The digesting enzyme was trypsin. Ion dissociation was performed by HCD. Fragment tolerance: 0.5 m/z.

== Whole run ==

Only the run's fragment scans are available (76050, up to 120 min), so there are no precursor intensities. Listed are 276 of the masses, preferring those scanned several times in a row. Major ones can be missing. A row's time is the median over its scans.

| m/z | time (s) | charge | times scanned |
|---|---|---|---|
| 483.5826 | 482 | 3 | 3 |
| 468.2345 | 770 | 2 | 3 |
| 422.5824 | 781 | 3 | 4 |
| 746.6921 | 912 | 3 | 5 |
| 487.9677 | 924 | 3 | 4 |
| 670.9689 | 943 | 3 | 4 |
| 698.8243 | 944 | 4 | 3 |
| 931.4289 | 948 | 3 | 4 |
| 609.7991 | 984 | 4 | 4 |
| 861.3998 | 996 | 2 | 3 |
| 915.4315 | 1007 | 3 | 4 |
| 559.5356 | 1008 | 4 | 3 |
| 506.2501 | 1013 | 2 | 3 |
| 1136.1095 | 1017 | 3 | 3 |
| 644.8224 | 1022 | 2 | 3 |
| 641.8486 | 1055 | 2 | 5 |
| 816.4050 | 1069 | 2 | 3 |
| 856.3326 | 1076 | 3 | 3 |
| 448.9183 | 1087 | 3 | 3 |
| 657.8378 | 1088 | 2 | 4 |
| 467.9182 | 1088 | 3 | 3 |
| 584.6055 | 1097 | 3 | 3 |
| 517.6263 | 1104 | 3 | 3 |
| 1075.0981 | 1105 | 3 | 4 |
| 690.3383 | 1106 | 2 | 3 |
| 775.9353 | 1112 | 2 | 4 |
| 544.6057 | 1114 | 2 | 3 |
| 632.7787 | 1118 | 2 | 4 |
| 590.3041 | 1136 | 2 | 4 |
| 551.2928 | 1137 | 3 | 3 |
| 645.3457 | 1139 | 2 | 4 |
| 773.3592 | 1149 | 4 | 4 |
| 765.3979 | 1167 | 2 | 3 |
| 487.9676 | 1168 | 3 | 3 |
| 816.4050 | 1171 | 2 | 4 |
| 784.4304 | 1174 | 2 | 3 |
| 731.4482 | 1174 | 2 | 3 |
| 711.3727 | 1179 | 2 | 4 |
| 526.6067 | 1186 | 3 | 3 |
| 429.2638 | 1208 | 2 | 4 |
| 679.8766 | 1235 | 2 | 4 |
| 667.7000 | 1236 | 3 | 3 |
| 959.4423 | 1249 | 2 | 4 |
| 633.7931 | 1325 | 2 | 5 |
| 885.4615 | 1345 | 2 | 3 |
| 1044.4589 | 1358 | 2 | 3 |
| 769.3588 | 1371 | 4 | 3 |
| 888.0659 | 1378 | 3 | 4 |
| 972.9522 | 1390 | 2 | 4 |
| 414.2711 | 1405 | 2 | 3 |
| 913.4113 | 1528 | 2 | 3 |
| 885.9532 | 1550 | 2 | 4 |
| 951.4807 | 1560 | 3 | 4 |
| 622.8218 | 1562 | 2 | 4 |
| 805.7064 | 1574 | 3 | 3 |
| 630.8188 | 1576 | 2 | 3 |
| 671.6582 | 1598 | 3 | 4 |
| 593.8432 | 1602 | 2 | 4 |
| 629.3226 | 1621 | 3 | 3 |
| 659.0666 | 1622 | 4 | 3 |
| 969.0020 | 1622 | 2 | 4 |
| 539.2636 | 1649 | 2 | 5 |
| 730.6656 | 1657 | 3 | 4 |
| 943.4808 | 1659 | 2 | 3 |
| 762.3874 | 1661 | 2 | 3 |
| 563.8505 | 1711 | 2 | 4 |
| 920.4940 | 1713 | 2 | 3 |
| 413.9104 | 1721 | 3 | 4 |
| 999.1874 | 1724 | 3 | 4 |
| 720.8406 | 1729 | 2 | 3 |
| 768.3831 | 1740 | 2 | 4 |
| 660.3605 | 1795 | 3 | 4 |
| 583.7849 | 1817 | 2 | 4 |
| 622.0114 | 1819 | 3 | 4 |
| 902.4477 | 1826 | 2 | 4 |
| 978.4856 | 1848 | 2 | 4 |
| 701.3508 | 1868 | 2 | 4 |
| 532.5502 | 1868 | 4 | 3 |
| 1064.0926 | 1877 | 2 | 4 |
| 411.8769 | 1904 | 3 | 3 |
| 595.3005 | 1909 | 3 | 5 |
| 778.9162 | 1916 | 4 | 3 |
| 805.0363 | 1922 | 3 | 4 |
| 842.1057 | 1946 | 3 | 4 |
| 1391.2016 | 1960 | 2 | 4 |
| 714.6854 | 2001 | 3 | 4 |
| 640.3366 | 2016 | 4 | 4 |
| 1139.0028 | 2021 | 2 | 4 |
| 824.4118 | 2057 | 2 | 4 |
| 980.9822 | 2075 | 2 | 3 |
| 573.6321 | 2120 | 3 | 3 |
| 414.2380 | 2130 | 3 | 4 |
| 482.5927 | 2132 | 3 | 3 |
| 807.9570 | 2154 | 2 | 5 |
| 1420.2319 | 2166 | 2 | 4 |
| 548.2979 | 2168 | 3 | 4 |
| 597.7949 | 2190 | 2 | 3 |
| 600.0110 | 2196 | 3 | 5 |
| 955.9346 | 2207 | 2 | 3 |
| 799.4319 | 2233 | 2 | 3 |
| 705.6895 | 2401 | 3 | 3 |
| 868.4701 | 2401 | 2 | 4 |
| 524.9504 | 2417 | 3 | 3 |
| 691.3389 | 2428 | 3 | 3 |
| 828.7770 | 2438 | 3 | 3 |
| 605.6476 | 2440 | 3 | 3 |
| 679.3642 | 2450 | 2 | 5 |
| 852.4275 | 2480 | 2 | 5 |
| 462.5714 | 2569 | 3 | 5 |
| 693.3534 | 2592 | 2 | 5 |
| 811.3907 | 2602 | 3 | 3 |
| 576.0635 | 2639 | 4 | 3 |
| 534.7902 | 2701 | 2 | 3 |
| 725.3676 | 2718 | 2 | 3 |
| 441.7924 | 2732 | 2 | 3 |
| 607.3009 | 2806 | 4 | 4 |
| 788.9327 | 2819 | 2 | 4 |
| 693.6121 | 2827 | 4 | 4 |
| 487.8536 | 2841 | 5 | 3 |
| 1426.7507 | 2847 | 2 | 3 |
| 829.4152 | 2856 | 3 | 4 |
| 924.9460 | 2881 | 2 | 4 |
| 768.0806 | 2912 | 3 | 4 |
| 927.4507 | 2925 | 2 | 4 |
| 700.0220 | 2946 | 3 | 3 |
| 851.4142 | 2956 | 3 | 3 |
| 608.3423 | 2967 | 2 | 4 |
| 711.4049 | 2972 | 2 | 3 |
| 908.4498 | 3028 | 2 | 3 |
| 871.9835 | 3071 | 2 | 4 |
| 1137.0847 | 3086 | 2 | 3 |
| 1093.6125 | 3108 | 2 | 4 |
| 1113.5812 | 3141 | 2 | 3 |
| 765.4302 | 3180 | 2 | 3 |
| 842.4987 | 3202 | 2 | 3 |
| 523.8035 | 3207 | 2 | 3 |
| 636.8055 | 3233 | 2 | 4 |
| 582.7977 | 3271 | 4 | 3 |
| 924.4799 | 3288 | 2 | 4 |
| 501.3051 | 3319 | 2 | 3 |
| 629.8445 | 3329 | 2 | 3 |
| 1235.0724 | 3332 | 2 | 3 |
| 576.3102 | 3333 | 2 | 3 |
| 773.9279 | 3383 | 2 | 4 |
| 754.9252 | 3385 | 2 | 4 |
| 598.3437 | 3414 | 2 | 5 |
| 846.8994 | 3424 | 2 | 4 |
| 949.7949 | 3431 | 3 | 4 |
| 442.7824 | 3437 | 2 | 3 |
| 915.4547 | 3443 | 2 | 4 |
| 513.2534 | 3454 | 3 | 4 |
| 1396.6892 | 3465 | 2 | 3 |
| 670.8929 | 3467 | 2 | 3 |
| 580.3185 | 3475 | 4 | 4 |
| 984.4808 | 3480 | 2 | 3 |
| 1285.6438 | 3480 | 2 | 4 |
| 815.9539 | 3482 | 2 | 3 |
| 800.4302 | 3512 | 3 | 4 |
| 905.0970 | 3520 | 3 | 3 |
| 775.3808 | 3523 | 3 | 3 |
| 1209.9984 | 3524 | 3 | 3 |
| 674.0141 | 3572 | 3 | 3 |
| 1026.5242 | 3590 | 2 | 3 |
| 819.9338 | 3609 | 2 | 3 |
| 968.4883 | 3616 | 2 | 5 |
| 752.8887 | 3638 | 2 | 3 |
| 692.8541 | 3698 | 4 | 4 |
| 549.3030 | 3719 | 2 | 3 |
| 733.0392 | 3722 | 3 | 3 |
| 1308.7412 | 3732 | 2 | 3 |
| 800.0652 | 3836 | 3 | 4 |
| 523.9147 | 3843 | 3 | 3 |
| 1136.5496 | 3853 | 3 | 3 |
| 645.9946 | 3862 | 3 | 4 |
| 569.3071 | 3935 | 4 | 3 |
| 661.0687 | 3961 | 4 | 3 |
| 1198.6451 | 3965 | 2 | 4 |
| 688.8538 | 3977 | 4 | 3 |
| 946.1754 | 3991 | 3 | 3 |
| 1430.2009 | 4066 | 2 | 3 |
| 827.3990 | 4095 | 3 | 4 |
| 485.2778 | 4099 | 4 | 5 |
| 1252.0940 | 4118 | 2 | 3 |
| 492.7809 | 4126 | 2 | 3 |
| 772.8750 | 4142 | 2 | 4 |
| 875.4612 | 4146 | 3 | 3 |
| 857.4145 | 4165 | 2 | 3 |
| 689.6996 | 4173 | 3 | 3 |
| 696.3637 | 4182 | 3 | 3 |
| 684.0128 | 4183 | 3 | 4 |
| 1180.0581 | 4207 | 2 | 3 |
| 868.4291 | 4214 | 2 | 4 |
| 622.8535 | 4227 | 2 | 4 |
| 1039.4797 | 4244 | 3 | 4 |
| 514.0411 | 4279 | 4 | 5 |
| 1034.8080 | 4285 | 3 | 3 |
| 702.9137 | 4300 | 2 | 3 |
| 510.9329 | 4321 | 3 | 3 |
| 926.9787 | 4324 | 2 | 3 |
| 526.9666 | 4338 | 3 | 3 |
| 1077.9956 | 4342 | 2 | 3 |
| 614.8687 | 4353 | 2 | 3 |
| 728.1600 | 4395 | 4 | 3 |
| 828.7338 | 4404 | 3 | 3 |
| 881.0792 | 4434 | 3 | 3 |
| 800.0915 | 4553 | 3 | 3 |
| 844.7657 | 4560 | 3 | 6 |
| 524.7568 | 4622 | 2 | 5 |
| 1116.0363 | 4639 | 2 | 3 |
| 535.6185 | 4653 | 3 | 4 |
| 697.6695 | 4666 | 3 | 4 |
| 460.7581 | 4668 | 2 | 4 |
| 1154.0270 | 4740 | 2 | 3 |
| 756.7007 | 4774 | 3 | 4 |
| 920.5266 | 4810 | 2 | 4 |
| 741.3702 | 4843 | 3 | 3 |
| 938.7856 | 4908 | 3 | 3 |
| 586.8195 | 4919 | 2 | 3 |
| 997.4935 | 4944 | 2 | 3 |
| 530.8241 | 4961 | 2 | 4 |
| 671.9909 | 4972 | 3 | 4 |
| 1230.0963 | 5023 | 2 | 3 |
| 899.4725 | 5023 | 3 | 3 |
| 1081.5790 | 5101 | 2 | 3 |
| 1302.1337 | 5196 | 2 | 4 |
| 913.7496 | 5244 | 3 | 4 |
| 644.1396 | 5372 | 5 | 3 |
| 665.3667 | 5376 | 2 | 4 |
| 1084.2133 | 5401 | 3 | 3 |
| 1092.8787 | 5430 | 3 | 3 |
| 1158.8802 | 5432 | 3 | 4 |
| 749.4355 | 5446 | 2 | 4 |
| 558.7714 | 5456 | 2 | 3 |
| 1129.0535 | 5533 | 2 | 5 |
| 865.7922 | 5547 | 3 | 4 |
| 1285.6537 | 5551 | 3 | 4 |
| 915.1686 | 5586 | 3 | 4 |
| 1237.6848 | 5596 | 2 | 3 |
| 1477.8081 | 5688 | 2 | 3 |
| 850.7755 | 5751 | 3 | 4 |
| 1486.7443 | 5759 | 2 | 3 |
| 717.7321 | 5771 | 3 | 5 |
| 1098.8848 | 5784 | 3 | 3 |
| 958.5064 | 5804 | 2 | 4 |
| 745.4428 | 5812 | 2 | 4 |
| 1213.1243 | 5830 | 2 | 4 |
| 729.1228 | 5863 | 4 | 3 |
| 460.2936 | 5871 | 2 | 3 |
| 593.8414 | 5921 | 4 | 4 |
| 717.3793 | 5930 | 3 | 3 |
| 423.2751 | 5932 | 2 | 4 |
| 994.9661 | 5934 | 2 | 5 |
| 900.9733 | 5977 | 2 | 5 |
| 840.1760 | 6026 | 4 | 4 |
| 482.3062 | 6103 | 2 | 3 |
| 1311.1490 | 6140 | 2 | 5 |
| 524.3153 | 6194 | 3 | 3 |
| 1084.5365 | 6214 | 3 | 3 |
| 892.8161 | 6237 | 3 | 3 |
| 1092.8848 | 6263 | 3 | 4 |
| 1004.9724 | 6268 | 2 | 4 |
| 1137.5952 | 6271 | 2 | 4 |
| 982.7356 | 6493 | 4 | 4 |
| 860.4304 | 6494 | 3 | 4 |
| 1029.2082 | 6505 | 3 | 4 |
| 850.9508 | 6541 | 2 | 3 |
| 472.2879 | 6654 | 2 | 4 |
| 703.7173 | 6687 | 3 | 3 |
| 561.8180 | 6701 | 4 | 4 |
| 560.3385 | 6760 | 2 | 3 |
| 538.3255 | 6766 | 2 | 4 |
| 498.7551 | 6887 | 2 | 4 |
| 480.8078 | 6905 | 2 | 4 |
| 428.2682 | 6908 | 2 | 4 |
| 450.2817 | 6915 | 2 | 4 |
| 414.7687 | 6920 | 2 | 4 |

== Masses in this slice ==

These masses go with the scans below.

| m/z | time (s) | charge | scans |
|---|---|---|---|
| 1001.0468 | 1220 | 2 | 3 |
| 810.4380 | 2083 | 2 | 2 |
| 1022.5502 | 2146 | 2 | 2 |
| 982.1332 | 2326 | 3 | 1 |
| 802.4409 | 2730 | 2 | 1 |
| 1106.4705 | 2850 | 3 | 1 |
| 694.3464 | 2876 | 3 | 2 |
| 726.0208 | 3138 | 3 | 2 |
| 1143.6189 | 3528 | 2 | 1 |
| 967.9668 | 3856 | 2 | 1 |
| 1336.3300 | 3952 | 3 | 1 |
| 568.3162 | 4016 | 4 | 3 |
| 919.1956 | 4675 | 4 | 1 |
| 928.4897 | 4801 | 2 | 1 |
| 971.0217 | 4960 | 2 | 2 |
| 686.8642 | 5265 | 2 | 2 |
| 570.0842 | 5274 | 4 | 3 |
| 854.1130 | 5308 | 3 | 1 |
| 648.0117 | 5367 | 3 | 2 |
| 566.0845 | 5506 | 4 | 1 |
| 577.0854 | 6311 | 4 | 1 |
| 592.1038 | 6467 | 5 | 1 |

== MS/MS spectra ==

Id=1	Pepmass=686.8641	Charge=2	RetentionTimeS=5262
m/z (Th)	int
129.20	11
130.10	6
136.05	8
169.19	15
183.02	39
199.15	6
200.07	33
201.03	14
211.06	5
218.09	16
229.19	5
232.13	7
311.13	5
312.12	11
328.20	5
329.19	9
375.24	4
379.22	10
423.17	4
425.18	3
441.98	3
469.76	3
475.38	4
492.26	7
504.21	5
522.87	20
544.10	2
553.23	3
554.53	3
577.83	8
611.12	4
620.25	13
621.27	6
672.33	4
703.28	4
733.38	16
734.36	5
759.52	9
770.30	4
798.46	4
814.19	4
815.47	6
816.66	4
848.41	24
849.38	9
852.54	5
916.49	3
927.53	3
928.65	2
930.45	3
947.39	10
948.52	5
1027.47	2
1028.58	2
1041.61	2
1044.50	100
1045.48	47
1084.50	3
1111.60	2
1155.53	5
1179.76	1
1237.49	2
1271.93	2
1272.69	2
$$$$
Peak labels: y2 +GR 232.13; y3 +F 379.22; y4 +I 492.26; y5 +Q 620.25; y6 +I 733.38; y7 +D 848.41; y8 +V 947.39; y9 +P 1044.50; y9²⁺ 522.87; b2 +(ac)-SA 201.03; b3 +Q 329.19; y8-NH3 930.45; y9-NH3 1027.47; y10-NH3 1155.53; y10-H2O²⁺ 577.83; b2-H2O 183.02; b3-H2O 311.13; b3-NH3 312.12; y5 M+1 621.27; y6 M+1 734.36; y7 M+1 849.38; y8 M+1 948.52; y9 M+1 1045.48
Possible identities:
1) (ac)-SAQPVDIQIFGR (99%)

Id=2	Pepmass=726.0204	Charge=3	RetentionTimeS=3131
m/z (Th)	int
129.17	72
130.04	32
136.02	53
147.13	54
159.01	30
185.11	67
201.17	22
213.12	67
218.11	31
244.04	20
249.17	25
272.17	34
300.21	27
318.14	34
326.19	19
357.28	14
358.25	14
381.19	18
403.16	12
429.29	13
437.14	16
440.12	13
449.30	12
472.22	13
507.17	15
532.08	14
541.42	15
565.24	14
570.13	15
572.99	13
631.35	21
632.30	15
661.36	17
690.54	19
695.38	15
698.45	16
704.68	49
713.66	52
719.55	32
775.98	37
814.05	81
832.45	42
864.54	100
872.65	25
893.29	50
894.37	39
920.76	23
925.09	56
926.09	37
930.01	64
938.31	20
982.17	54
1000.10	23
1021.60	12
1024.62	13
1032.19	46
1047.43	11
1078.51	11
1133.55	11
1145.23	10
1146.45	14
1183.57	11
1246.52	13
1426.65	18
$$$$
Peak labels: y1 +K 147.13; y2 +A 218.11; y3 +Y 381.19; y5 +LA 565.24; y10 1183.57; y13 +SGV 1426.65; y13²⁺ 713.66; y15²⁺ +TV 814.05; y16²⁺ +T 864.54; y17²⁺ +M 930.01; y19²⁺ +GM(ox) 1032.19; b3 +LGM(ox) 318.14; b4 +M 449.30; y1-H2O 129.17; y2-NH3 201.17; b3-H2O 300.21; b5-H2O 532.08; imm. Y 136.02
Possible identities:
1) LGM(ox)MTTVSGVEMSRDLAYAK (98%)

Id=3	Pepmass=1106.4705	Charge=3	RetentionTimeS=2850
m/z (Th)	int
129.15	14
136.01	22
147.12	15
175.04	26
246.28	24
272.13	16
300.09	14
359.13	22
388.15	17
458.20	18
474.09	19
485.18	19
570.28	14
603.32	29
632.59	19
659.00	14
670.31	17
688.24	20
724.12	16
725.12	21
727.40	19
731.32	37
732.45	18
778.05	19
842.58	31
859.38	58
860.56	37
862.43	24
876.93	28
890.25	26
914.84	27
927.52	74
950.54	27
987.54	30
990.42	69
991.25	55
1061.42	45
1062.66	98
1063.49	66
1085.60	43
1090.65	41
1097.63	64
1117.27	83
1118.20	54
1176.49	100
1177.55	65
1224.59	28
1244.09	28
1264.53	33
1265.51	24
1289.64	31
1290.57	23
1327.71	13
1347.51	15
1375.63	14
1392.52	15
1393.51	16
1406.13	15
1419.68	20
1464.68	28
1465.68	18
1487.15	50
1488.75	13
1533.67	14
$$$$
Peak labels: y1 +R 175.04; y3 +LA 359.13; y5 +DE 603.32; y6 +Q 731.32; y7 +Q 859.38; y8 +M 990.42; y9 +A 1061.42; y10 +D 1176.49; y11 +I 1289.64; y13 +DE 1533.67; b4 485.18; b5²⁺ +N 300.09; b6 +Q 727.40; b7 +Y 890.25; b11 1264.53; b12 +Q 1392.52; b16²⁺ 950.54; a7 862.43; imm. Y 136.01; y6 M+1 732.45; y7 M+1 860.56; y8 M+1 991.25; y10 M+1 1177.55; b11 M+1 1265.51; y11 M+1 1290.57
Possible identities:
1) EAQRNQYDSGDQYNDDEIDAMQQDELAR (99%)

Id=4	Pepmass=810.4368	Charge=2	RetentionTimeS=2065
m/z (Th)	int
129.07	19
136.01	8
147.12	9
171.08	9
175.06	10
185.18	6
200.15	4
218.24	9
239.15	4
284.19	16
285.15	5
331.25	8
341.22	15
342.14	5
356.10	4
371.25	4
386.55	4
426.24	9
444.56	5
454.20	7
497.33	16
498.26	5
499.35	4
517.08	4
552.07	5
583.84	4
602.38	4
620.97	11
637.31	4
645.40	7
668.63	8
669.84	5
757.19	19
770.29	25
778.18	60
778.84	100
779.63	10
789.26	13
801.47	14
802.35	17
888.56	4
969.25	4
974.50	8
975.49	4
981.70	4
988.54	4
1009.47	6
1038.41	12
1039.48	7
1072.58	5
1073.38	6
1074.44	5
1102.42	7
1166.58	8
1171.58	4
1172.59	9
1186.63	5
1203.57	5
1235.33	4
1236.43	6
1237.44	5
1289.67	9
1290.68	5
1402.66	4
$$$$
Peak labels: y1 +K 147.12; y2 +A 218.24; y3 +I 331.25; y10 1038.41; y11 +K 1166.58; y11²⁺ 583.84; b2 +GL 171.08; b3 +L 284.19; b4 +G 341.22; b5 +I 454.20; b13 1289.67; b14 +I 1402.66; y1-H2O 129.07; y2-H2O 200.15; a10 988.54; a5 or b9-H2O²⁺ 426.24; prec-H2O²⁺ 801.47; y10 M+1 1039.48; b13 M+1 1290.68
Possible identities:
1) GLLGIKGTEM(ox)SADIAK (99%)

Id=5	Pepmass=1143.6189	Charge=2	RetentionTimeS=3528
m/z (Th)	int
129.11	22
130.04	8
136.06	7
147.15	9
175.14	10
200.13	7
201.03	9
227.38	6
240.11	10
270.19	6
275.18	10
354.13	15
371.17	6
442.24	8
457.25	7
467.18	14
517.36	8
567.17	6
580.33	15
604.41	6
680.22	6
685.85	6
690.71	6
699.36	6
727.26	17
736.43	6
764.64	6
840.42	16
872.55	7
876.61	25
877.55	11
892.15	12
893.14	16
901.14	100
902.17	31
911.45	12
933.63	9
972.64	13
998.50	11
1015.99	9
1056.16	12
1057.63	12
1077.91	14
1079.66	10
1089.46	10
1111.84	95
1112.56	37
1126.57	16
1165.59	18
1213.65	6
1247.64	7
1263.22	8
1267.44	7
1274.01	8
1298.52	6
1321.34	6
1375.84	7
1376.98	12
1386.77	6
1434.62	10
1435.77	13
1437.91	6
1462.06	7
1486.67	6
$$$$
Peak labels: y1 +K 147.15; y2 +K 275.18; y4 +IE 517.36; b3 +GLV 270.19; b4 +T 371.17; b6 +PV 567.17; b7 +L 680.22; b11 1165.59; y1-H2O 129.11; y16-H2O²⁺ 901.14; b9-H2O 933.63
Possible identities:
1) GLVTPVLRDVDTLGM(ox)ADIEKK (90%)

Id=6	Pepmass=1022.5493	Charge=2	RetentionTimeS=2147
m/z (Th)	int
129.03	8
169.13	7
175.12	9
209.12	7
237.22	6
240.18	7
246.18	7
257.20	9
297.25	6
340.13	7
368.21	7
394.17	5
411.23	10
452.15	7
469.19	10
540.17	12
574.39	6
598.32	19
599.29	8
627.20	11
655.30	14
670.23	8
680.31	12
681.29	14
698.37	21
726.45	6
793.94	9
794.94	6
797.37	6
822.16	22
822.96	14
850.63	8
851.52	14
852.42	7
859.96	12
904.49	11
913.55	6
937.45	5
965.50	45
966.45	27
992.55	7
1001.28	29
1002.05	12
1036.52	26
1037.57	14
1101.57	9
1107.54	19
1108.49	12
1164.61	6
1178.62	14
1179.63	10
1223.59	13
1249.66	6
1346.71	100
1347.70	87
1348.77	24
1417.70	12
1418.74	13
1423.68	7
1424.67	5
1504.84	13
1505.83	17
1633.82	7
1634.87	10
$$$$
Peak labels: y1 +R 175.12; y2 +A 246.18; y6 598.32; y7 +Q 726.45; y8 +A 797.37; y10 +PA 965.50; y11 +A 1036.52; y12 +A 1107.54; y13 +A 1178.62; y14 +A 1249.66; y15 +P 1346.71; y16 +A 1417.70; y17 +S 1504.84; y18 +E 1633.82; b2 +AP 169.13; b3 +A 240.18; b4 +K(carb) 411.23; b5 +E 540.17; b6 +S 627.20; b7 +A 698.37; b10 +PAA 937.45; y9-NH3 851.52; b4-NH3 394.17; b7-H2O 680.31; b7-NH3 681.29; a7 670.23; a16 1418.74; y9-NH3 M+1 852.42; y10 M+1 966.45; y11 M+1 1037.57; y12 M+1 1108.49; y13 M+1 1179.63; y15 M+1 1347.70
Possible identities:
1) APAK(carb)ESAPAAAAPAAQPALAAR (90%)

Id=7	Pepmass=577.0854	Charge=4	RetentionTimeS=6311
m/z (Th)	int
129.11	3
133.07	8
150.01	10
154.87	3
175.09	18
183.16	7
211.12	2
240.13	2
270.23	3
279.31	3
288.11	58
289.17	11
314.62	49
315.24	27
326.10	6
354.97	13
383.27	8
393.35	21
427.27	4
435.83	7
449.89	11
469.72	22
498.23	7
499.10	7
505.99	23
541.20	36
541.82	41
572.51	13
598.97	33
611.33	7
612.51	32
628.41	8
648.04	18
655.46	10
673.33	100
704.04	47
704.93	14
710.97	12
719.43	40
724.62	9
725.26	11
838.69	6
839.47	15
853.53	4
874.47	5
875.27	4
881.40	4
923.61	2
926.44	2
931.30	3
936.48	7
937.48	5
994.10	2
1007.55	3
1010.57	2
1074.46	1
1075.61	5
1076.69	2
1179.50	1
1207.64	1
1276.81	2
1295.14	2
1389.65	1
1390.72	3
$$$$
Peak labels: y1 +R 175.09; y4²⁺ +LLR 279.31; y5 +A 628.41; y5²⁺ 314.62; y9 1010.57; y9²⁺ 505.99; y10²⁺ +A 541.82; y11²⁺ +D 598.97; y12²⁺ +I 655.46; y13²⁺ +P 704.04; y13³⁺ 469.72; y16²⁺ +VEI 874.47; y18³⁺ +IR 673.33; y19³⁺ +L 710.97; b10²⁺ 612.51; y3-NH3 427.27; y5-NH3 611.33; b7-H2O 881.40; b13²⁺ or y6-H2O 725.26; b15²⁺ or y7-NH3 839.47; prec-H2O⁴⁺ 572.51
Possible identities:
1) (fo)-M(ox)LIRVEIPIDAPGIDALLRR (75%)

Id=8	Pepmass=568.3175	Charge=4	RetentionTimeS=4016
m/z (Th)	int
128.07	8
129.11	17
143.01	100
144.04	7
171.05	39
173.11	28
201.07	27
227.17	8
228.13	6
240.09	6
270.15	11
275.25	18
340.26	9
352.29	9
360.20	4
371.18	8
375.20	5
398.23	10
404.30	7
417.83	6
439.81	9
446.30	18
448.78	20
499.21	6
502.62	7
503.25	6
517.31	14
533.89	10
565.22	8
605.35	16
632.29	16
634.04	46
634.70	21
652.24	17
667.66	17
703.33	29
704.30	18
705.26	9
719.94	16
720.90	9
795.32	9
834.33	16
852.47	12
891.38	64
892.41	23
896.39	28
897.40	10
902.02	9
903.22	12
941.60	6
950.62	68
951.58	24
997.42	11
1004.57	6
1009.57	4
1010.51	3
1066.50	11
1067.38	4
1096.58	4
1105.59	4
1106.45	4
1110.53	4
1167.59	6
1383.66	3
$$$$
Relative to scan 5, the neutral mass is about 15.98 Da lighter. The peaks in common include that scan's b3, b4, y2 and y4.
Peak labels: y2 +KK 275.25; y3 +E 404.30; y4 +I 517.31; y5 +D 632.29; y6 +A 703.33; y6²⁺ 352.29; y7 +M 834.33; y7²⁺ 417.83; y8 +G 891.38; y8²⁺ 446.30; y9 +L 1004.57; y9²⁺ 502.62; y10 +T 1105.59; y15²⁺ 852.47; y16²⁺ +V 902.02; y17²⁺ +P 950.62; y18³⁺ +T 667.66; b2 +GL 171.05; b3 +V 270.15; b4 +T 371.18; b12²⁺ 634.04; y4-H2O 499.21; y17-H2O²⁺ 941.60; a2 143.01; y8 M+1 892.41
Possible identities:
1) GLVTPVLRDVDTLGMADIEKK (99%)

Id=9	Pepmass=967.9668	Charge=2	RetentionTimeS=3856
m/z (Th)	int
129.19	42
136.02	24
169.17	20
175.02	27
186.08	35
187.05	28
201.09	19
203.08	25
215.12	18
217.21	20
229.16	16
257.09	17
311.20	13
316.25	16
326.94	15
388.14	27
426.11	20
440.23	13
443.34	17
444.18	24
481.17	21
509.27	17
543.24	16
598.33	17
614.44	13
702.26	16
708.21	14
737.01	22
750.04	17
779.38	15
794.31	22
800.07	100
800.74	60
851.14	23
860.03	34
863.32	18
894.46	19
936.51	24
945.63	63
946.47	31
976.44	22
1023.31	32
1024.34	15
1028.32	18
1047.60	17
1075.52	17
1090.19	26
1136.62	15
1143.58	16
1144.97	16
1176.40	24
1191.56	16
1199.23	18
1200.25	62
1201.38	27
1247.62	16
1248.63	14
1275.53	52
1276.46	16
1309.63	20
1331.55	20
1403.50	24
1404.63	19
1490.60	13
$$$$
Peak labels: no assignments
Possible identities: no confident match

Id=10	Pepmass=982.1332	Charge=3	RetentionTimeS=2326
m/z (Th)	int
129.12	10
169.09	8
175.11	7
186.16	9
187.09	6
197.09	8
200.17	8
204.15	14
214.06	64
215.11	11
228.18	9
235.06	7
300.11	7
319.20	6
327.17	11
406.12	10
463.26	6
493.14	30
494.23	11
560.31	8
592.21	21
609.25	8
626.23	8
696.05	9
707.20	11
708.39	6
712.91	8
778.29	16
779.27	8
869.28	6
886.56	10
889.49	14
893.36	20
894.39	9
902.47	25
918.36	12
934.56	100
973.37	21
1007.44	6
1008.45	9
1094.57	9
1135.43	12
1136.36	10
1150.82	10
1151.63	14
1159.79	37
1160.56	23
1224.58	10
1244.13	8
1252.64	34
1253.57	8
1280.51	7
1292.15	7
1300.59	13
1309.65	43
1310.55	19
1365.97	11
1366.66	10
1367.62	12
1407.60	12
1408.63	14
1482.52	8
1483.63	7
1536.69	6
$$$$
Peak labels: y2 +GK 204.15; y3 +D 319.20; y4 +S 406.12; y5 +S 493.14; y6 +V 592.21; y7 +D 707.20; y8 +A 778.29; y9 +D 893.36; y11 +NQ 1135.43; y14 +GSQ 1407.60; y15 +E 1536.69; y21²⁺ 1159.79; y24²⁺ +GGA 1252.64; y25²⁺ +N 1309.65; y26²⁺ +I 1365.97; b2 +VN 214.06; b3 +I 327.17; b7 626.23; b10 +PQ(deam)R 1008.45; b13 +ITW 1408.63; y1-H2O 129.12; y25-H2O²⁺ 1300.59; b2-NH3 197.09; b7-NH3 609.25; a2 or y2-H2O 186.16; y5 M+1 494.23; y7 M+1 708.39; y8 M+1 779.27; y9 M+1 894.39; y11 M+1 1136.36
Possible identities:
1) VNINGGAPQ(deam)RITWEGSQNQDADVSSDGK (30%)
2) VNINGGAPQRITWEGSQ(deam)NQDADVSSDGK (15%)
3) VNINGGAPQRITWEGSQNQDADVSSDGK selected as M+1 (15%)
4) VNINGGAPQRITWEGSQN(deam)QDADVSSDGK (10%)

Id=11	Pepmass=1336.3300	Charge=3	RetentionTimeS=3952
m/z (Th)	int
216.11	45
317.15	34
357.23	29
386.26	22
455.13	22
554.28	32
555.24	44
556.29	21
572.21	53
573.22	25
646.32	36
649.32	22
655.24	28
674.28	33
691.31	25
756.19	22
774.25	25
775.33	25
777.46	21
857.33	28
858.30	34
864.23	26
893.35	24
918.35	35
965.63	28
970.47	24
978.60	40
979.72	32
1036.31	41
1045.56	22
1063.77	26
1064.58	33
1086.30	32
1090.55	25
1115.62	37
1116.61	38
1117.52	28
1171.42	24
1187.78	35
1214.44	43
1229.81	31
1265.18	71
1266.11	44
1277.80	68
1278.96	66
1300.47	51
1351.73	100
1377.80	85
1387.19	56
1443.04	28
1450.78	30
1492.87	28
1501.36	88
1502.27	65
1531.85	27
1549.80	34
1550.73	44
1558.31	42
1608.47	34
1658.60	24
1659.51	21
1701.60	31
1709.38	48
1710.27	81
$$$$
Peak labels: y5 649.32; y6 +Q 777.46; y9 +HN(deam)S 1116.61; y10 +L 1229.81; y18²⁺ 1036.31; y22²⁺ 1214.44; y23²⁺ +T 1265.18; y27²⁺ 1450.78; y28²⁺ +T 1501.36; y30²⁺ +TI 1608.47; y31²⁺ +T 1658.60; y32²⁺ +T 1709.38; b2 +TN 216.11; b3 +T 317.15; b7 691.31; b9 +TT 893.35; b4-H2O 386.26; b8-H2O 774.25; b8-NH3 775.33; b11-NH3 1090.55; y15²⁺ or y7 864.23; y11 or y24²⁺ 1300.47; y9 M+1 1117.52
Possible identities:
1) TNTSSVTTTITQATATANTANTENSPQALHN(deam)SQFLLTR (30%)
2) TNTSSVTTTITQATATANTANTEN(deam)SPQALHNSQFLLTR (20%)
3) TNTSSVTTTITQATATANTAN(deam)TENSPQALHNSQFLLTR (15%)
4) TNTSSVTTTITQATATANTANTENSPQ(deam)ALHNSQFLLTR (15%)

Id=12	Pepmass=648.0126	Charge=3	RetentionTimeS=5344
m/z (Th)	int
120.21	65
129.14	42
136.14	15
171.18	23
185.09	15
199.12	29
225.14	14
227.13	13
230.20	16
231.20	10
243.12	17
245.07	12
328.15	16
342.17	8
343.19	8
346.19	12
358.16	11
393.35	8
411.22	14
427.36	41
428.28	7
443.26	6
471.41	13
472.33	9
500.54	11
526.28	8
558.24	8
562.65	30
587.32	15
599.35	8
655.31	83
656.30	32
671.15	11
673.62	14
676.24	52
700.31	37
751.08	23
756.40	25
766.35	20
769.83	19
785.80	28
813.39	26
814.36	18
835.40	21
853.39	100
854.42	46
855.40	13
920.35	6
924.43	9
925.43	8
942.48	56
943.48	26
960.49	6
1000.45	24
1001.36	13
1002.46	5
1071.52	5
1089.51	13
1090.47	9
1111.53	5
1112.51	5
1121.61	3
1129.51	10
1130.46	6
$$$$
Peak labels: y3 +TYK 411.22; y4 +F 558.24; y5 +P 655.31; y5²⁺ 328.15; y6 +T 756.40; y7 +P 853.39; y7²⁺ 427.36; y8 +F 1000.45; y9 +E 1129.51; b2 +TK 230.20; b3 +L 343.19; b5 +N(deam)E 587.32; b6 +L 700.31; b7 +L 813.39; b8 +E 942.48; b9 +F 1089.51; b13²⁺ 766.35; y1-H2O 129.14; y7-H2O 835.40; y9-H2O 1111.53; b8-H2O 924.43; b9-H2O 1071.52; imm. F 120.21; imm. Y 136.14; y5 M+1 656.30; b7 M+1 814.36; y7 M+1 854.42; b8 M+1 943.48; y8 M+1 1001.36; b9 M+1 1090.47; y9 M+1 1130.46
Possible identities:
1) TKLN(deam)ELLEFPTPFTYK (95%)

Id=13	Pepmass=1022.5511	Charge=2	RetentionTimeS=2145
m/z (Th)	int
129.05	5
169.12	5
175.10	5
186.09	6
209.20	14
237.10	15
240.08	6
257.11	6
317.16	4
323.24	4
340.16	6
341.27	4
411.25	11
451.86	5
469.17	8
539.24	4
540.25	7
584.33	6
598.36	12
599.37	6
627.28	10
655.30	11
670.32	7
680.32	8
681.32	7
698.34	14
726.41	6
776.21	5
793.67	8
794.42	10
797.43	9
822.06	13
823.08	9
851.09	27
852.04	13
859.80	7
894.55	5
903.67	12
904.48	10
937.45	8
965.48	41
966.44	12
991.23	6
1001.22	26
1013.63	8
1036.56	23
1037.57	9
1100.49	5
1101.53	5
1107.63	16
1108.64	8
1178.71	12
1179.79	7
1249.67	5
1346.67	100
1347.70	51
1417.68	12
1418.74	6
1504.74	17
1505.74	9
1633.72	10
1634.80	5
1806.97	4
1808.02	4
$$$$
The same precursor as scan 6 and at about the same time. The peaks in common include scan 6's y11, y12, y13, y14, y15, y16, y17 and y18.
Peak labels: y1 +R 175.10; y3 +AA 317.16; y6 +PAL 598.36; y7 +Q 726.41; y8 +A 797.43; y10 +PA 965.48; y11 +A 1036.56; y12 +A 1107.63; y13 +A 1178.71; y14 +A 1249.67; y15 +P 1346.67; y16 +A 1417.68; y17 +S 1504.74; y18 +E 1633.72; b2 +AP 169.12; b3 +A 240.08; b4 +K(carb) 411.25; b5 +E 540.25; b6 +S 627.28; b7 +A 698.34; b10 +PAA 937.45; b7-H2O 680.32; a7 670.32; prec-H2O²⁺ 1013.63; y10 M+1 966.44; y11 M+1 1037.57; y12 M+1 1108.64; y13 M+1 1179.79; y15 M+1 1347.70; y17 M+1 1505.74; y18 M+1 1634.80
Possible identities:
1) APAK(carb)ESAPAAAAPAAQPALAAR (90%)

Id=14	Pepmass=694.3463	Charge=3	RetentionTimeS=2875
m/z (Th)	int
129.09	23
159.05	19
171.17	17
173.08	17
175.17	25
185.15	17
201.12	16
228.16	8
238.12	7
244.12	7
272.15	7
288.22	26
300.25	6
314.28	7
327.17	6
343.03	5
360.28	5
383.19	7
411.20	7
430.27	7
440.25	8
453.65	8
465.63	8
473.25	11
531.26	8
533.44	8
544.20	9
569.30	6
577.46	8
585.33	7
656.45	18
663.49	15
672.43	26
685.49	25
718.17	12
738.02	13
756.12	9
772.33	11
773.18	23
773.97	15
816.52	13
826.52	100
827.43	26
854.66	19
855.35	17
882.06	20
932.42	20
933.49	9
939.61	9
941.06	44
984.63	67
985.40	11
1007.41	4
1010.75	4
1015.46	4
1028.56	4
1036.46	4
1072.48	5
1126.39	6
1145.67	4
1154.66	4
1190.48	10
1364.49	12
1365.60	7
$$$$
Peak labels: y1 +R 175.17; y3 +VH 411.20; y5 +TG 569.30; y11²⁺ 656.45; y12²⁺ +Y 738.02; y14²⁺ +YA 855.35; y16²⁺ +GD 941.06; y17²⁺ +S 984.63; b2 +IS 201.12; b10 1126.39; a2 173.08; imm. W 159.05
Possible identities:
1) ISGDYAYGWLRTETGVHR (99%)

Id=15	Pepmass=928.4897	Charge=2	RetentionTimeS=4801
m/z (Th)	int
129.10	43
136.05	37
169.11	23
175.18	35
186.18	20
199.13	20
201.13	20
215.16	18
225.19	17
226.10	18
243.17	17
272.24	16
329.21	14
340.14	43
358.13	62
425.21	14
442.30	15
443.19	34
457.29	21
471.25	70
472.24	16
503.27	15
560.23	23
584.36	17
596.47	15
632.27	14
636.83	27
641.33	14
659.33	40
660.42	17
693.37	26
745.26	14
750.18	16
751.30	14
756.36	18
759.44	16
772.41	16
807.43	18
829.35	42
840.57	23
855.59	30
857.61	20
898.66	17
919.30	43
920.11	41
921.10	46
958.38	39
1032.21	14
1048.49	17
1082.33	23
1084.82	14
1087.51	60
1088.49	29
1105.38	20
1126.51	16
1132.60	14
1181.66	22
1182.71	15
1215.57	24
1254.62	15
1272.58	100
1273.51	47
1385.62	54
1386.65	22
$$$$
Peak labels: y1 +R 175.18; y6 659.33; y7 +L 772.41; y8 +G 829.35; y9 +E 958.38; y10 +E 1087.51; y11 +K 1215.57; y12 +G 1272.58; y12²⁺ 636.83; y13 +I 1385.62; y13²⁺ 693.37; y15²⁺ +DI 807.43; b2 +(fo)-IT 243.17; b3 +D 358.13; b4 +I 471.25; b5 +I 584.36; b6 +G 641.33; b12 1254.62; b2-H2O 225.19; b2-NH3 226.10; b3-H2O 340.14; a2 215.16; a4 443.19; prec-H2O²⁺ 919.30; b4 M+1 472.24; y6 M+1 660.42; y10 M+1 1088.49; y12 M+1 1273.51; y13 M+1 1386.65
Possible identities:
1) (fo)-ITDIIGKEEGLGAENLR (90%)

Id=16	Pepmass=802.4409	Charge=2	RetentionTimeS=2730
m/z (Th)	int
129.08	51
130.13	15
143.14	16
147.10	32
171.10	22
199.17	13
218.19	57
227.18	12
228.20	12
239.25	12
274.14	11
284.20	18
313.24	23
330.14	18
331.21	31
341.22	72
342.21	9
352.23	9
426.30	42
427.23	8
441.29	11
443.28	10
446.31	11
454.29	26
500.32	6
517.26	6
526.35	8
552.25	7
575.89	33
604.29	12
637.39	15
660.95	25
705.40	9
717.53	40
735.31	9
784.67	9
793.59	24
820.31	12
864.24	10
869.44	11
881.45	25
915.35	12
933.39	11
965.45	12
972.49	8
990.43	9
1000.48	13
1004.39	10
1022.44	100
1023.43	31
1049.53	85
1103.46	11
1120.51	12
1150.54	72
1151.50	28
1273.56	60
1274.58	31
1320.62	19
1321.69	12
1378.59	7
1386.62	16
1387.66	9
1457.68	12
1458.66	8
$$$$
Compared with scan 4, this peptide measures about 15.99 Da lighter. Recurring here: that scan's b2, b3, b4, b5, y1, y2 and y3. Moved by the same mass, divided by the ion's charge: that scan's b13 to 1273.56, b14 to 1386.62, y10 to 1022.44, y11 to 1150.54, y11²⁺ to 575.89.
Peak labels: y1 +K 147.10; y2 +A 218.19; y3 +I 331.21; y4 +D 446.31; y5 +A 517.26; y6 +S 604.29; y7 +M 735.31; y9 +TE 965.45; y10 +G 1022.44; y11 +K 1150.54; y11²⁺ 575.89; y13 +GI 1320.62; y13²⁺ 660.95; y14²⁺ +L 717.53; b2 +GL 171.10; b3 +L 284.20; b4 +G 341.22; b5 +I 454.29; b9 869.44; b10 +M 1000.48; b13 +SAD 1273.56; b13²⁺ 637.39; b14 +I 1386.62; b15 +A 1457.68; y1-H2O 129.08; y5-NH3 500.32; y10-H2O 1004.39; a2 143.14; a5 426.30; a10 972.49; a4 or y3-H2O 313.24; prec-H2O²⁺ 793.59; y10 M+1 1023.43; y11 M+1 1151.50; b13 M+1 1274.58; y13 M+1 1321.69; b14 M+1 1387.66; b15 M+1 1458.66
Possible identities:
1) GLLGIKGTEMSADIAK (99%)

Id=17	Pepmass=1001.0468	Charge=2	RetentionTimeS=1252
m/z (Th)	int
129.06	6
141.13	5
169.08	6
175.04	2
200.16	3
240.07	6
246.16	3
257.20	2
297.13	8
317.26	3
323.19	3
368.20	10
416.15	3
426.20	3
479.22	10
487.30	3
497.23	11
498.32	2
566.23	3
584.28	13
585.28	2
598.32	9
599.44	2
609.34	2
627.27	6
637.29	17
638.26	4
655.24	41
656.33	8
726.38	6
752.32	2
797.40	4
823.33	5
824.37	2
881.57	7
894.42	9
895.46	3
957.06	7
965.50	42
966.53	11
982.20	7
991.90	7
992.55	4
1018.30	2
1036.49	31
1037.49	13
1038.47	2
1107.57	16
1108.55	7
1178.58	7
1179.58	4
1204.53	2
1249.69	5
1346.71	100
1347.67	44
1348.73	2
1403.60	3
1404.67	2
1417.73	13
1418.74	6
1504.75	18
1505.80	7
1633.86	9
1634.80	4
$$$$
Compared with scan 6, this peptide measures about 43.01 Da lighter. Shared peaks include that scan's y8, y12, y13, y14, y15, y16, y17 and y18. Moved by the same mass: scan 6's b4 to 368.20, b5 to 497.23, b6 to 584.28, b7 to 655.24, b10 to 894.42.
Peak labels: y1 +R 175.04; y2 +A 246.16; y3 +A 317.26; y6 +PAL 598.32; y7 +Q 726.38; y8 +A 797.40; y12 1107.57; y13 +A 1178.58; y14 +A 1249.69; y15 +P 1346.71; y16 +A 1417.73; y17 +S 1504.75; y18 +E 1633.86; y19²⁺ +K 881.57; b2 +AP 169.08; b3 +A 240.07; b4 +K 368.20; b5 +E 497.23; b6 +S 584.28; b7 +A 655.24; b8 +P 752.32; b9 +A 823.33; b10 +A 894.42; b14 1204.53; b16 +AQ 1403.60; b5-H2O 479.22; b6-H2O 566.23; b7-H2O 637.29; a2 141.13; a7 627.27; y10 or b11 965.50; y11 or b12 1036.49; prec-H2O²⁺ 991.90; b5 M+1 498.32; b6 M+1 585.28; y6 M+1 599.44; b7 M+1 656.33; b9 M+1 824.37; b10 M+1 895.46; y12 M+1 1108.55; y13 M+1 1179.58; y15 M+1 1347.67; b16 M+1 1404.67; y16 M+1 1418.74; y17 M+1 1505.80; y18 M+1 1634.80
Possible identities:
1) APAKESAPAAAAPAAQPALAAR (99%)

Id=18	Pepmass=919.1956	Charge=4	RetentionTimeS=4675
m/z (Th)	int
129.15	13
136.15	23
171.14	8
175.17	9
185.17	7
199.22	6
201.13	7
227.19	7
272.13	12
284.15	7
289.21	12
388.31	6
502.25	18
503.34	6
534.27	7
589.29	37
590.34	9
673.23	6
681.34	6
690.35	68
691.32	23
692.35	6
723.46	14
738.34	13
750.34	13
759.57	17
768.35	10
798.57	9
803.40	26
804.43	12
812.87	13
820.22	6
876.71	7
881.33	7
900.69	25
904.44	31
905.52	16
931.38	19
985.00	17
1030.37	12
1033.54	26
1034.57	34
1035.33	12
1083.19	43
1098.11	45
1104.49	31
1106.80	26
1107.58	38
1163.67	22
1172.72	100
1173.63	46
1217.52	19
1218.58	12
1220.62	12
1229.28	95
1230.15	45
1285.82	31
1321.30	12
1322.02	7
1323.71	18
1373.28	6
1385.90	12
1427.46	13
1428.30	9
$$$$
Peak labels: y1 +R 175.17; y2 +N 289.21; y3 +V 388.31; y4 +N 502.25; y5 +S 589.29; y6 +T 690.35; y7 +L 803.40; y8 +T 904.44; y9 +E 1033.54; y10 +A 1104.49; y11 +I 1217.52; b3²⁺ +AKG 129.15; b15²⁺ 798.57; b22²⁺ 1106.80; b22³⁺ 738.34; b23²⁺ +M 1172.72; b24²⁺ +I 1229.28; b25²⁺ +I 1285.82; b26²⁺ +A 1321.30; b26³⁺ 881.33; b27²⁺ +E 1385.90; y2-NH3 272.13; y6-NH3 673.23; b22-H2O²⁺ 1098.11; b23-H2O²⁺ 1163.67; b17²⁺ or y17-H2O²⁺ 900.69; imm. Y 136.15; y4 M+1 503.34; y5 M+1 590.34; y6 M+1 691.32; y7 M+1 804.43; y8 M+1 905.52; y11 M+1 1218.58
Possible identities:
1) AKGGGDETFVQGRYEGFGPN(deam)GSMIIAETLTSNVNR (60%)
2) AKGGGDETFVQ(deam)GRYEGFGPNGSMIIAETLTSNVNR (5%)

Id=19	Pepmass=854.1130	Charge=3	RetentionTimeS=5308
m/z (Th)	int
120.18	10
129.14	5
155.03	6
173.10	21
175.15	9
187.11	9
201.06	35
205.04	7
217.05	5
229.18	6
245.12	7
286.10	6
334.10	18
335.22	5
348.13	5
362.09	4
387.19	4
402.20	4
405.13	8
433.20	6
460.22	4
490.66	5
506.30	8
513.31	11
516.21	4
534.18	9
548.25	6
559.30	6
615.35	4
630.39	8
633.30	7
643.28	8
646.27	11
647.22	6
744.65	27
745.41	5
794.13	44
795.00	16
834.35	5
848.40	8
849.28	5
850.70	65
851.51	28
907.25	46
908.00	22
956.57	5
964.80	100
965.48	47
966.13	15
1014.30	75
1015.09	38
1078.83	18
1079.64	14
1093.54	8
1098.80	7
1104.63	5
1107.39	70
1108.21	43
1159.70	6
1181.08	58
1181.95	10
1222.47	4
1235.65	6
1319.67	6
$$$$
Peak labels: y1 +R 175.15; y5 646.27; y11²⁺ 630.39; y13²⁺ +NN 744.65; y14²⁺ +V 794.13; y15²⁺ +L 850.70; y16²⁺ +I 907.25; y17²⁺ +D 964.80; y18²⁺ +V 1014.30; y19²⁺ +E 1078.83; y20²⁺ +G 1107.39; y21²⁺ +F 1181.08; b2 +AE 201.06; b3 +F 348.13; b4 +G 405.13; b5 +E 534.18; b6 +V 633.30; y3-NH3 402.20; b4-H2O 387.19; b5-H2O 516.21; b6-H2O 615.35; a2 173.10; imm. F 120.18; y5 M+1 647.22
Possible identities:
1) AEFGEVDILVNNAGITRDNLLMR (99%)

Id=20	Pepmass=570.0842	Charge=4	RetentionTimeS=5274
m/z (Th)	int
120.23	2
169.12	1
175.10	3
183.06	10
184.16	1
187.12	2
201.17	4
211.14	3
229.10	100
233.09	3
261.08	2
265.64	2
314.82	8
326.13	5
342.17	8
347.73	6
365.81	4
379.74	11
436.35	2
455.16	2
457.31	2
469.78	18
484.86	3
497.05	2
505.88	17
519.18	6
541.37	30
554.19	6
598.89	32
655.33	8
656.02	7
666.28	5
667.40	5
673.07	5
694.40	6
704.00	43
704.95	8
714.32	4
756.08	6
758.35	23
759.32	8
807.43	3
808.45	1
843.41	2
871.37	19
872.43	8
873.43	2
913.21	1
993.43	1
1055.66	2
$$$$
Peak labels: y1 +R 175.10; y5²⁺ 314.82; y8²⁺ +GID 457.31; y9²⁺ +P 505.88; y12²⁺ +IDA 655.33; y13²⁺ +P 704.00; y13³⁺ 469.78; b2 +M(ox)L 261.08; b6 758.35; b6²⁺ 379.74; b7 +I 871.37; b7²⁺ 436.35; b8²⁺ +P 484.86; a2 233.09; y10²⁺ or b9²⁺ 541.37; y11²⁺ or b10²⁺ 598.89; b6 M+1 759.32; b7 M+1 872.43
Possible identities:
1) M(ox)LIRVEIPIDAPGIDALLRR (99%)

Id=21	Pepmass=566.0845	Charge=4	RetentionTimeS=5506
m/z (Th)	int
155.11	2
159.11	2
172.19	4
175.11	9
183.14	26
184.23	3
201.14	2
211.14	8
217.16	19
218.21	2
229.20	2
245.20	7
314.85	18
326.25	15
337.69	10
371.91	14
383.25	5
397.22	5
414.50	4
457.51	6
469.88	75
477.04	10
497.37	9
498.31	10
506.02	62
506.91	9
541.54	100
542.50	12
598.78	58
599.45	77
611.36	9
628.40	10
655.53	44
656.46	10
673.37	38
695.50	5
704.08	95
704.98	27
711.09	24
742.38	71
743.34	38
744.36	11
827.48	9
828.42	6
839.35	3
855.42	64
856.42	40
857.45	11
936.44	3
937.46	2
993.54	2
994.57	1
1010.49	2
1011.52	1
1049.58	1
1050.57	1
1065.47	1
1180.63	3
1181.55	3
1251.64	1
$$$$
Relative to scan 20, the neutral mass is about 16.00 Da lighter. Shared peaks include that scan's y1, y5²⁺, y8²⁺, y9²⁺, y12²⁺, y13²⁺ and y13³⁺. Shifted by that mass, divided by the ion's charge: that scan's b2 to 245.20, b6 to 742.38, b6²⁺ to 371.91, b7 to 855.42, b8²⁺ to 477.04.
Peak labels: y1 +R 175.11; y5 628.40; y5²⁺ 314.85; y8²⁺ +GID 457.51; y9 +P 1010.49; y9²⁺ 506.02; y10²⁺ +A 541.54; y11²⁺ +D 598.78; y12²⁺ +I 655.53; y13²⁺ +P 704.08; y13³⁺ 469.88; y18³⁺ 673.37; y19³⁺ +L 711.09; b2 +ML 245.20; b6 742.38; b6²⁺ 371.91; b7 +I 855.42; b8²⁺ +P 477.04; b10 +ID 1180.63; b11 +A 1251.64; y5-NH3 611.36; y7-NH3 839.35; y9-NH3 993.54; a2 217.16; a7 827.48; y9-NH3 M+1 994.57; y9 M+1 1011.52; b10 M+1 1181.55
Possible identities:
1) MLIRVEIPIDAPGIDALLRR (99%)

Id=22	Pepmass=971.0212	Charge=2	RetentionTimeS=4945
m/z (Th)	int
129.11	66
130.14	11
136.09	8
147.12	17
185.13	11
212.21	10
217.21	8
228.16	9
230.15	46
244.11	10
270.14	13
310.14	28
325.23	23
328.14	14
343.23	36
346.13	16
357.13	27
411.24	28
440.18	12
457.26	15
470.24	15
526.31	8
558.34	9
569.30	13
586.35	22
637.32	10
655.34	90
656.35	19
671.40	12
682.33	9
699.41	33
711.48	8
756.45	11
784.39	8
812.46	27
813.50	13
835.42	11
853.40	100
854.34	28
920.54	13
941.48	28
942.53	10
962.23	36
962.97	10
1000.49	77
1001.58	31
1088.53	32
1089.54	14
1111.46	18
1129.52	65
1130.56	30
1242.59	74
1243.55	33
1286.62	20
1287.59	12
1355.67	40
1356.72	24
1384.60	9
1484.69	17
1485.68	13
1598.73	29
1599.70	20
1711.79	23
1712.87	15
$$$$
Relative to scan 12, this peptide measures about 0.99 Da lighter. Recurring here: scan 12's b2, b3, y3, y5, y6, y7, y8 and y9.
Peak labels: y1 +K 147.12; y2 +Y 310.14; y3 +T 411.24; y5 +PF 655.34; y6 +T 756.45; y7 +P 853.40; y8 +F 1000.49; y9 +E 1129.52; y10 +L 1242.59; y11 +L 1355.67; y12 +E 1484.69; y13 +N 1598.73; y14 +L 1711.79; y15²⁺ +K 920.54; b2 +TK 230.15; b3 +L 343.23; b4 +N 457.26; b5 +E 586.35; b6 +L 699.41; b7 +L 812.46; b8 +E 941.48; b9 +F 1088.53; b11 +PT 1286.62; y1-H2O 129.11; y5-H2O 637.32; y7-H2O 835.42; y9-H2O 1111.46; b2-H2O 212.21; b3-H2O 325.23; b4-NH3 440.18; b5-NH3 569.30; b6-NH3 682.33; a6 671.40; a7 784.39; y4 or a5 558.34; prec-H2O²⁺ 962.23; prec-NH3²⁺ 962.97; imm. Y 136.09; y5 M+1 656.35; b7 M+1 813.50; y7 M+1 854.34; b8 M+1 942.53; y8 M+1 1001.58; b9 M+1 1089.54; y9 M+1 1130.56; y10 M+1 1243.55; b11 M+1 1287.59; y11 M+1 1356.72; y12 M+1 1485.68; y13 M+1 1599.70; y14 M+1 1712.87
Possible identities:
1) TKLNELLEFPTPFTYK (99%)

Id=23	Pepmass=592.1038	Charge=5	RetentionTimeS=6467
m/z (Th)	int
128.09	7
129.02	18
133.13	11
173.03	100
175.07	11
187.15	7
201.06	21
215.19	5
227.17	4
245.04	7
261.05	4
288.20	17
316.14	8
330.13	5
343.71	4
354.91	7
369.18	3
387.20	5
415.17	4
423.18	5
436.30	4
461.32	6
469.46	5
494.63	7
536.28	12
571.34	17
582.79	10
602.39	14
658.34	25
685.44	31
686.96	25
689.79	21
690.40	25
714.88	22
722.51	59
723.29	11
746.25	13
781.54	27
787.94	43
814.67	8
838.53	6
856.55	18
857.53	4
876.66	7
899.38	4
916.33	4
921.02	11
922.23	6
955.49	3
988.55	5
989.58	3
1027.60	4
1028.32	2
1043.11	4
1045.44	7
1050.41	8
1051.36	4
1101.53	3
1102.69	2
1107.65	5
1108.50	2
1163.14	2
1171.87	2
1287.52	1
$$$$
Peak labels: y1 +R 175.07; y2 +I 288.20; y5²⁺ +RIE 343.71; y9²⁺ 536.28; y12²⁺ +STL 686.96; y13²⁺ +A 722.51; y14²⁺ +M 787.94; y15²⁺ +H 856.55; y15³⁺ 571.34; y16²⁺ +E 921.02; y19²⁺ +EML 1107.65; y20³⁺ +K 781.54; y21³⁺ +V 814.67; b2 +TV 201.06; b3 +E 330.13; b20³⁺ 714.88; a2 173.03; y18-H2O³⁺ or b19-H2O³⁺ 689.79
Possible identities:
1) TVEDAVKEMLEHMASTLAQGERIEIR (99%)

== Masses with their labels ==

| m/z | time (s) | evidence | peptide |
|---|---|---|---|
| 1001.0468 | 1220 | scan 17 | APAKESAPAAAAPAAQPALAAR |
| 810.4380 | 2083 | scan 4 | GLLGIKGTEM(ox)SADIAK |
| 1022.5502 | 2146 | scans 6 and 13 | APAK(carb)ESAPAAAAPAAQPALAAR |
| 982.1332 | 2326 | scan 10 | VNINGGAPQ(deam)RITWEGSQNQDADVSSDGK (only a guess) |
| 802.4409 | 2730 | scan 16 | GLLGIKGTEMSADIAK |
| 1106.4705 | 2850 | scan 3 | EAQRNQYDSGDQYNDDEIDAMQQDELAR |
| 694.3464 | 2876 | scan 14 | ISGDYAYGWLRTETGVHR |
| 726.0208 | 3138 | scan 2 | LGM(ox)MTTVSGVEMSRDLAYAK |
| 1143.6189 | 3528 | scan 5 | GLVTPVLRDVDTLGM(ox)ADIEKK |
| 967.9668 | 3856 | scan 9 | unlabelled |
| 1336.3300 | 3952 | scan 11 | TNTSSVTTTITQATATANTANTENSPQALHN(deam)SQFLLTR (site uncertain) |
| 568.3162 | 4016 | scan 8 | GLVTPVLRDVDTLGMADIEKK |
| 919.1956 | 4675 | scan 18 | AKGGGDETFVQGRYEGFGPN(deam)GSMIIAETLTSNVNR (uncertain) |
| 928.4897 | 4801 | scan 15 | (fo)-ITDIIGKEEGLGAENLR |
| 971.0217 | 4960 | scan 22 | TKLNELLEFPTPFTYK |
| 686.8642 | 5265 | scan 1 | (ac)-SAQPVDIQIFGR |
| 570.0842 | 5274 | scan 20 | M(ox)LIRVEIPIDAPGIDALLRR |
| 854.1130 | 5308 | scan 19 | AEFGEVDILVNNAGITRDNLLMR |
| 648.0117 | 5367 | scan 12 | TKLN(deam)ELLEFPTPFTYK |
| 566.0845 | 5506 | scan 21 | MLIRVEIPIDAPGIDALLRR |
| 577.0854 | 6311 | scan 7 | (fo)-M(ox)LIRVEIPIDAPGIDALLRR (uncertain) |
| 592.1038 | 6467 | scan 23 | TVEDAVKEMLEHMASTLAQGERIEIR |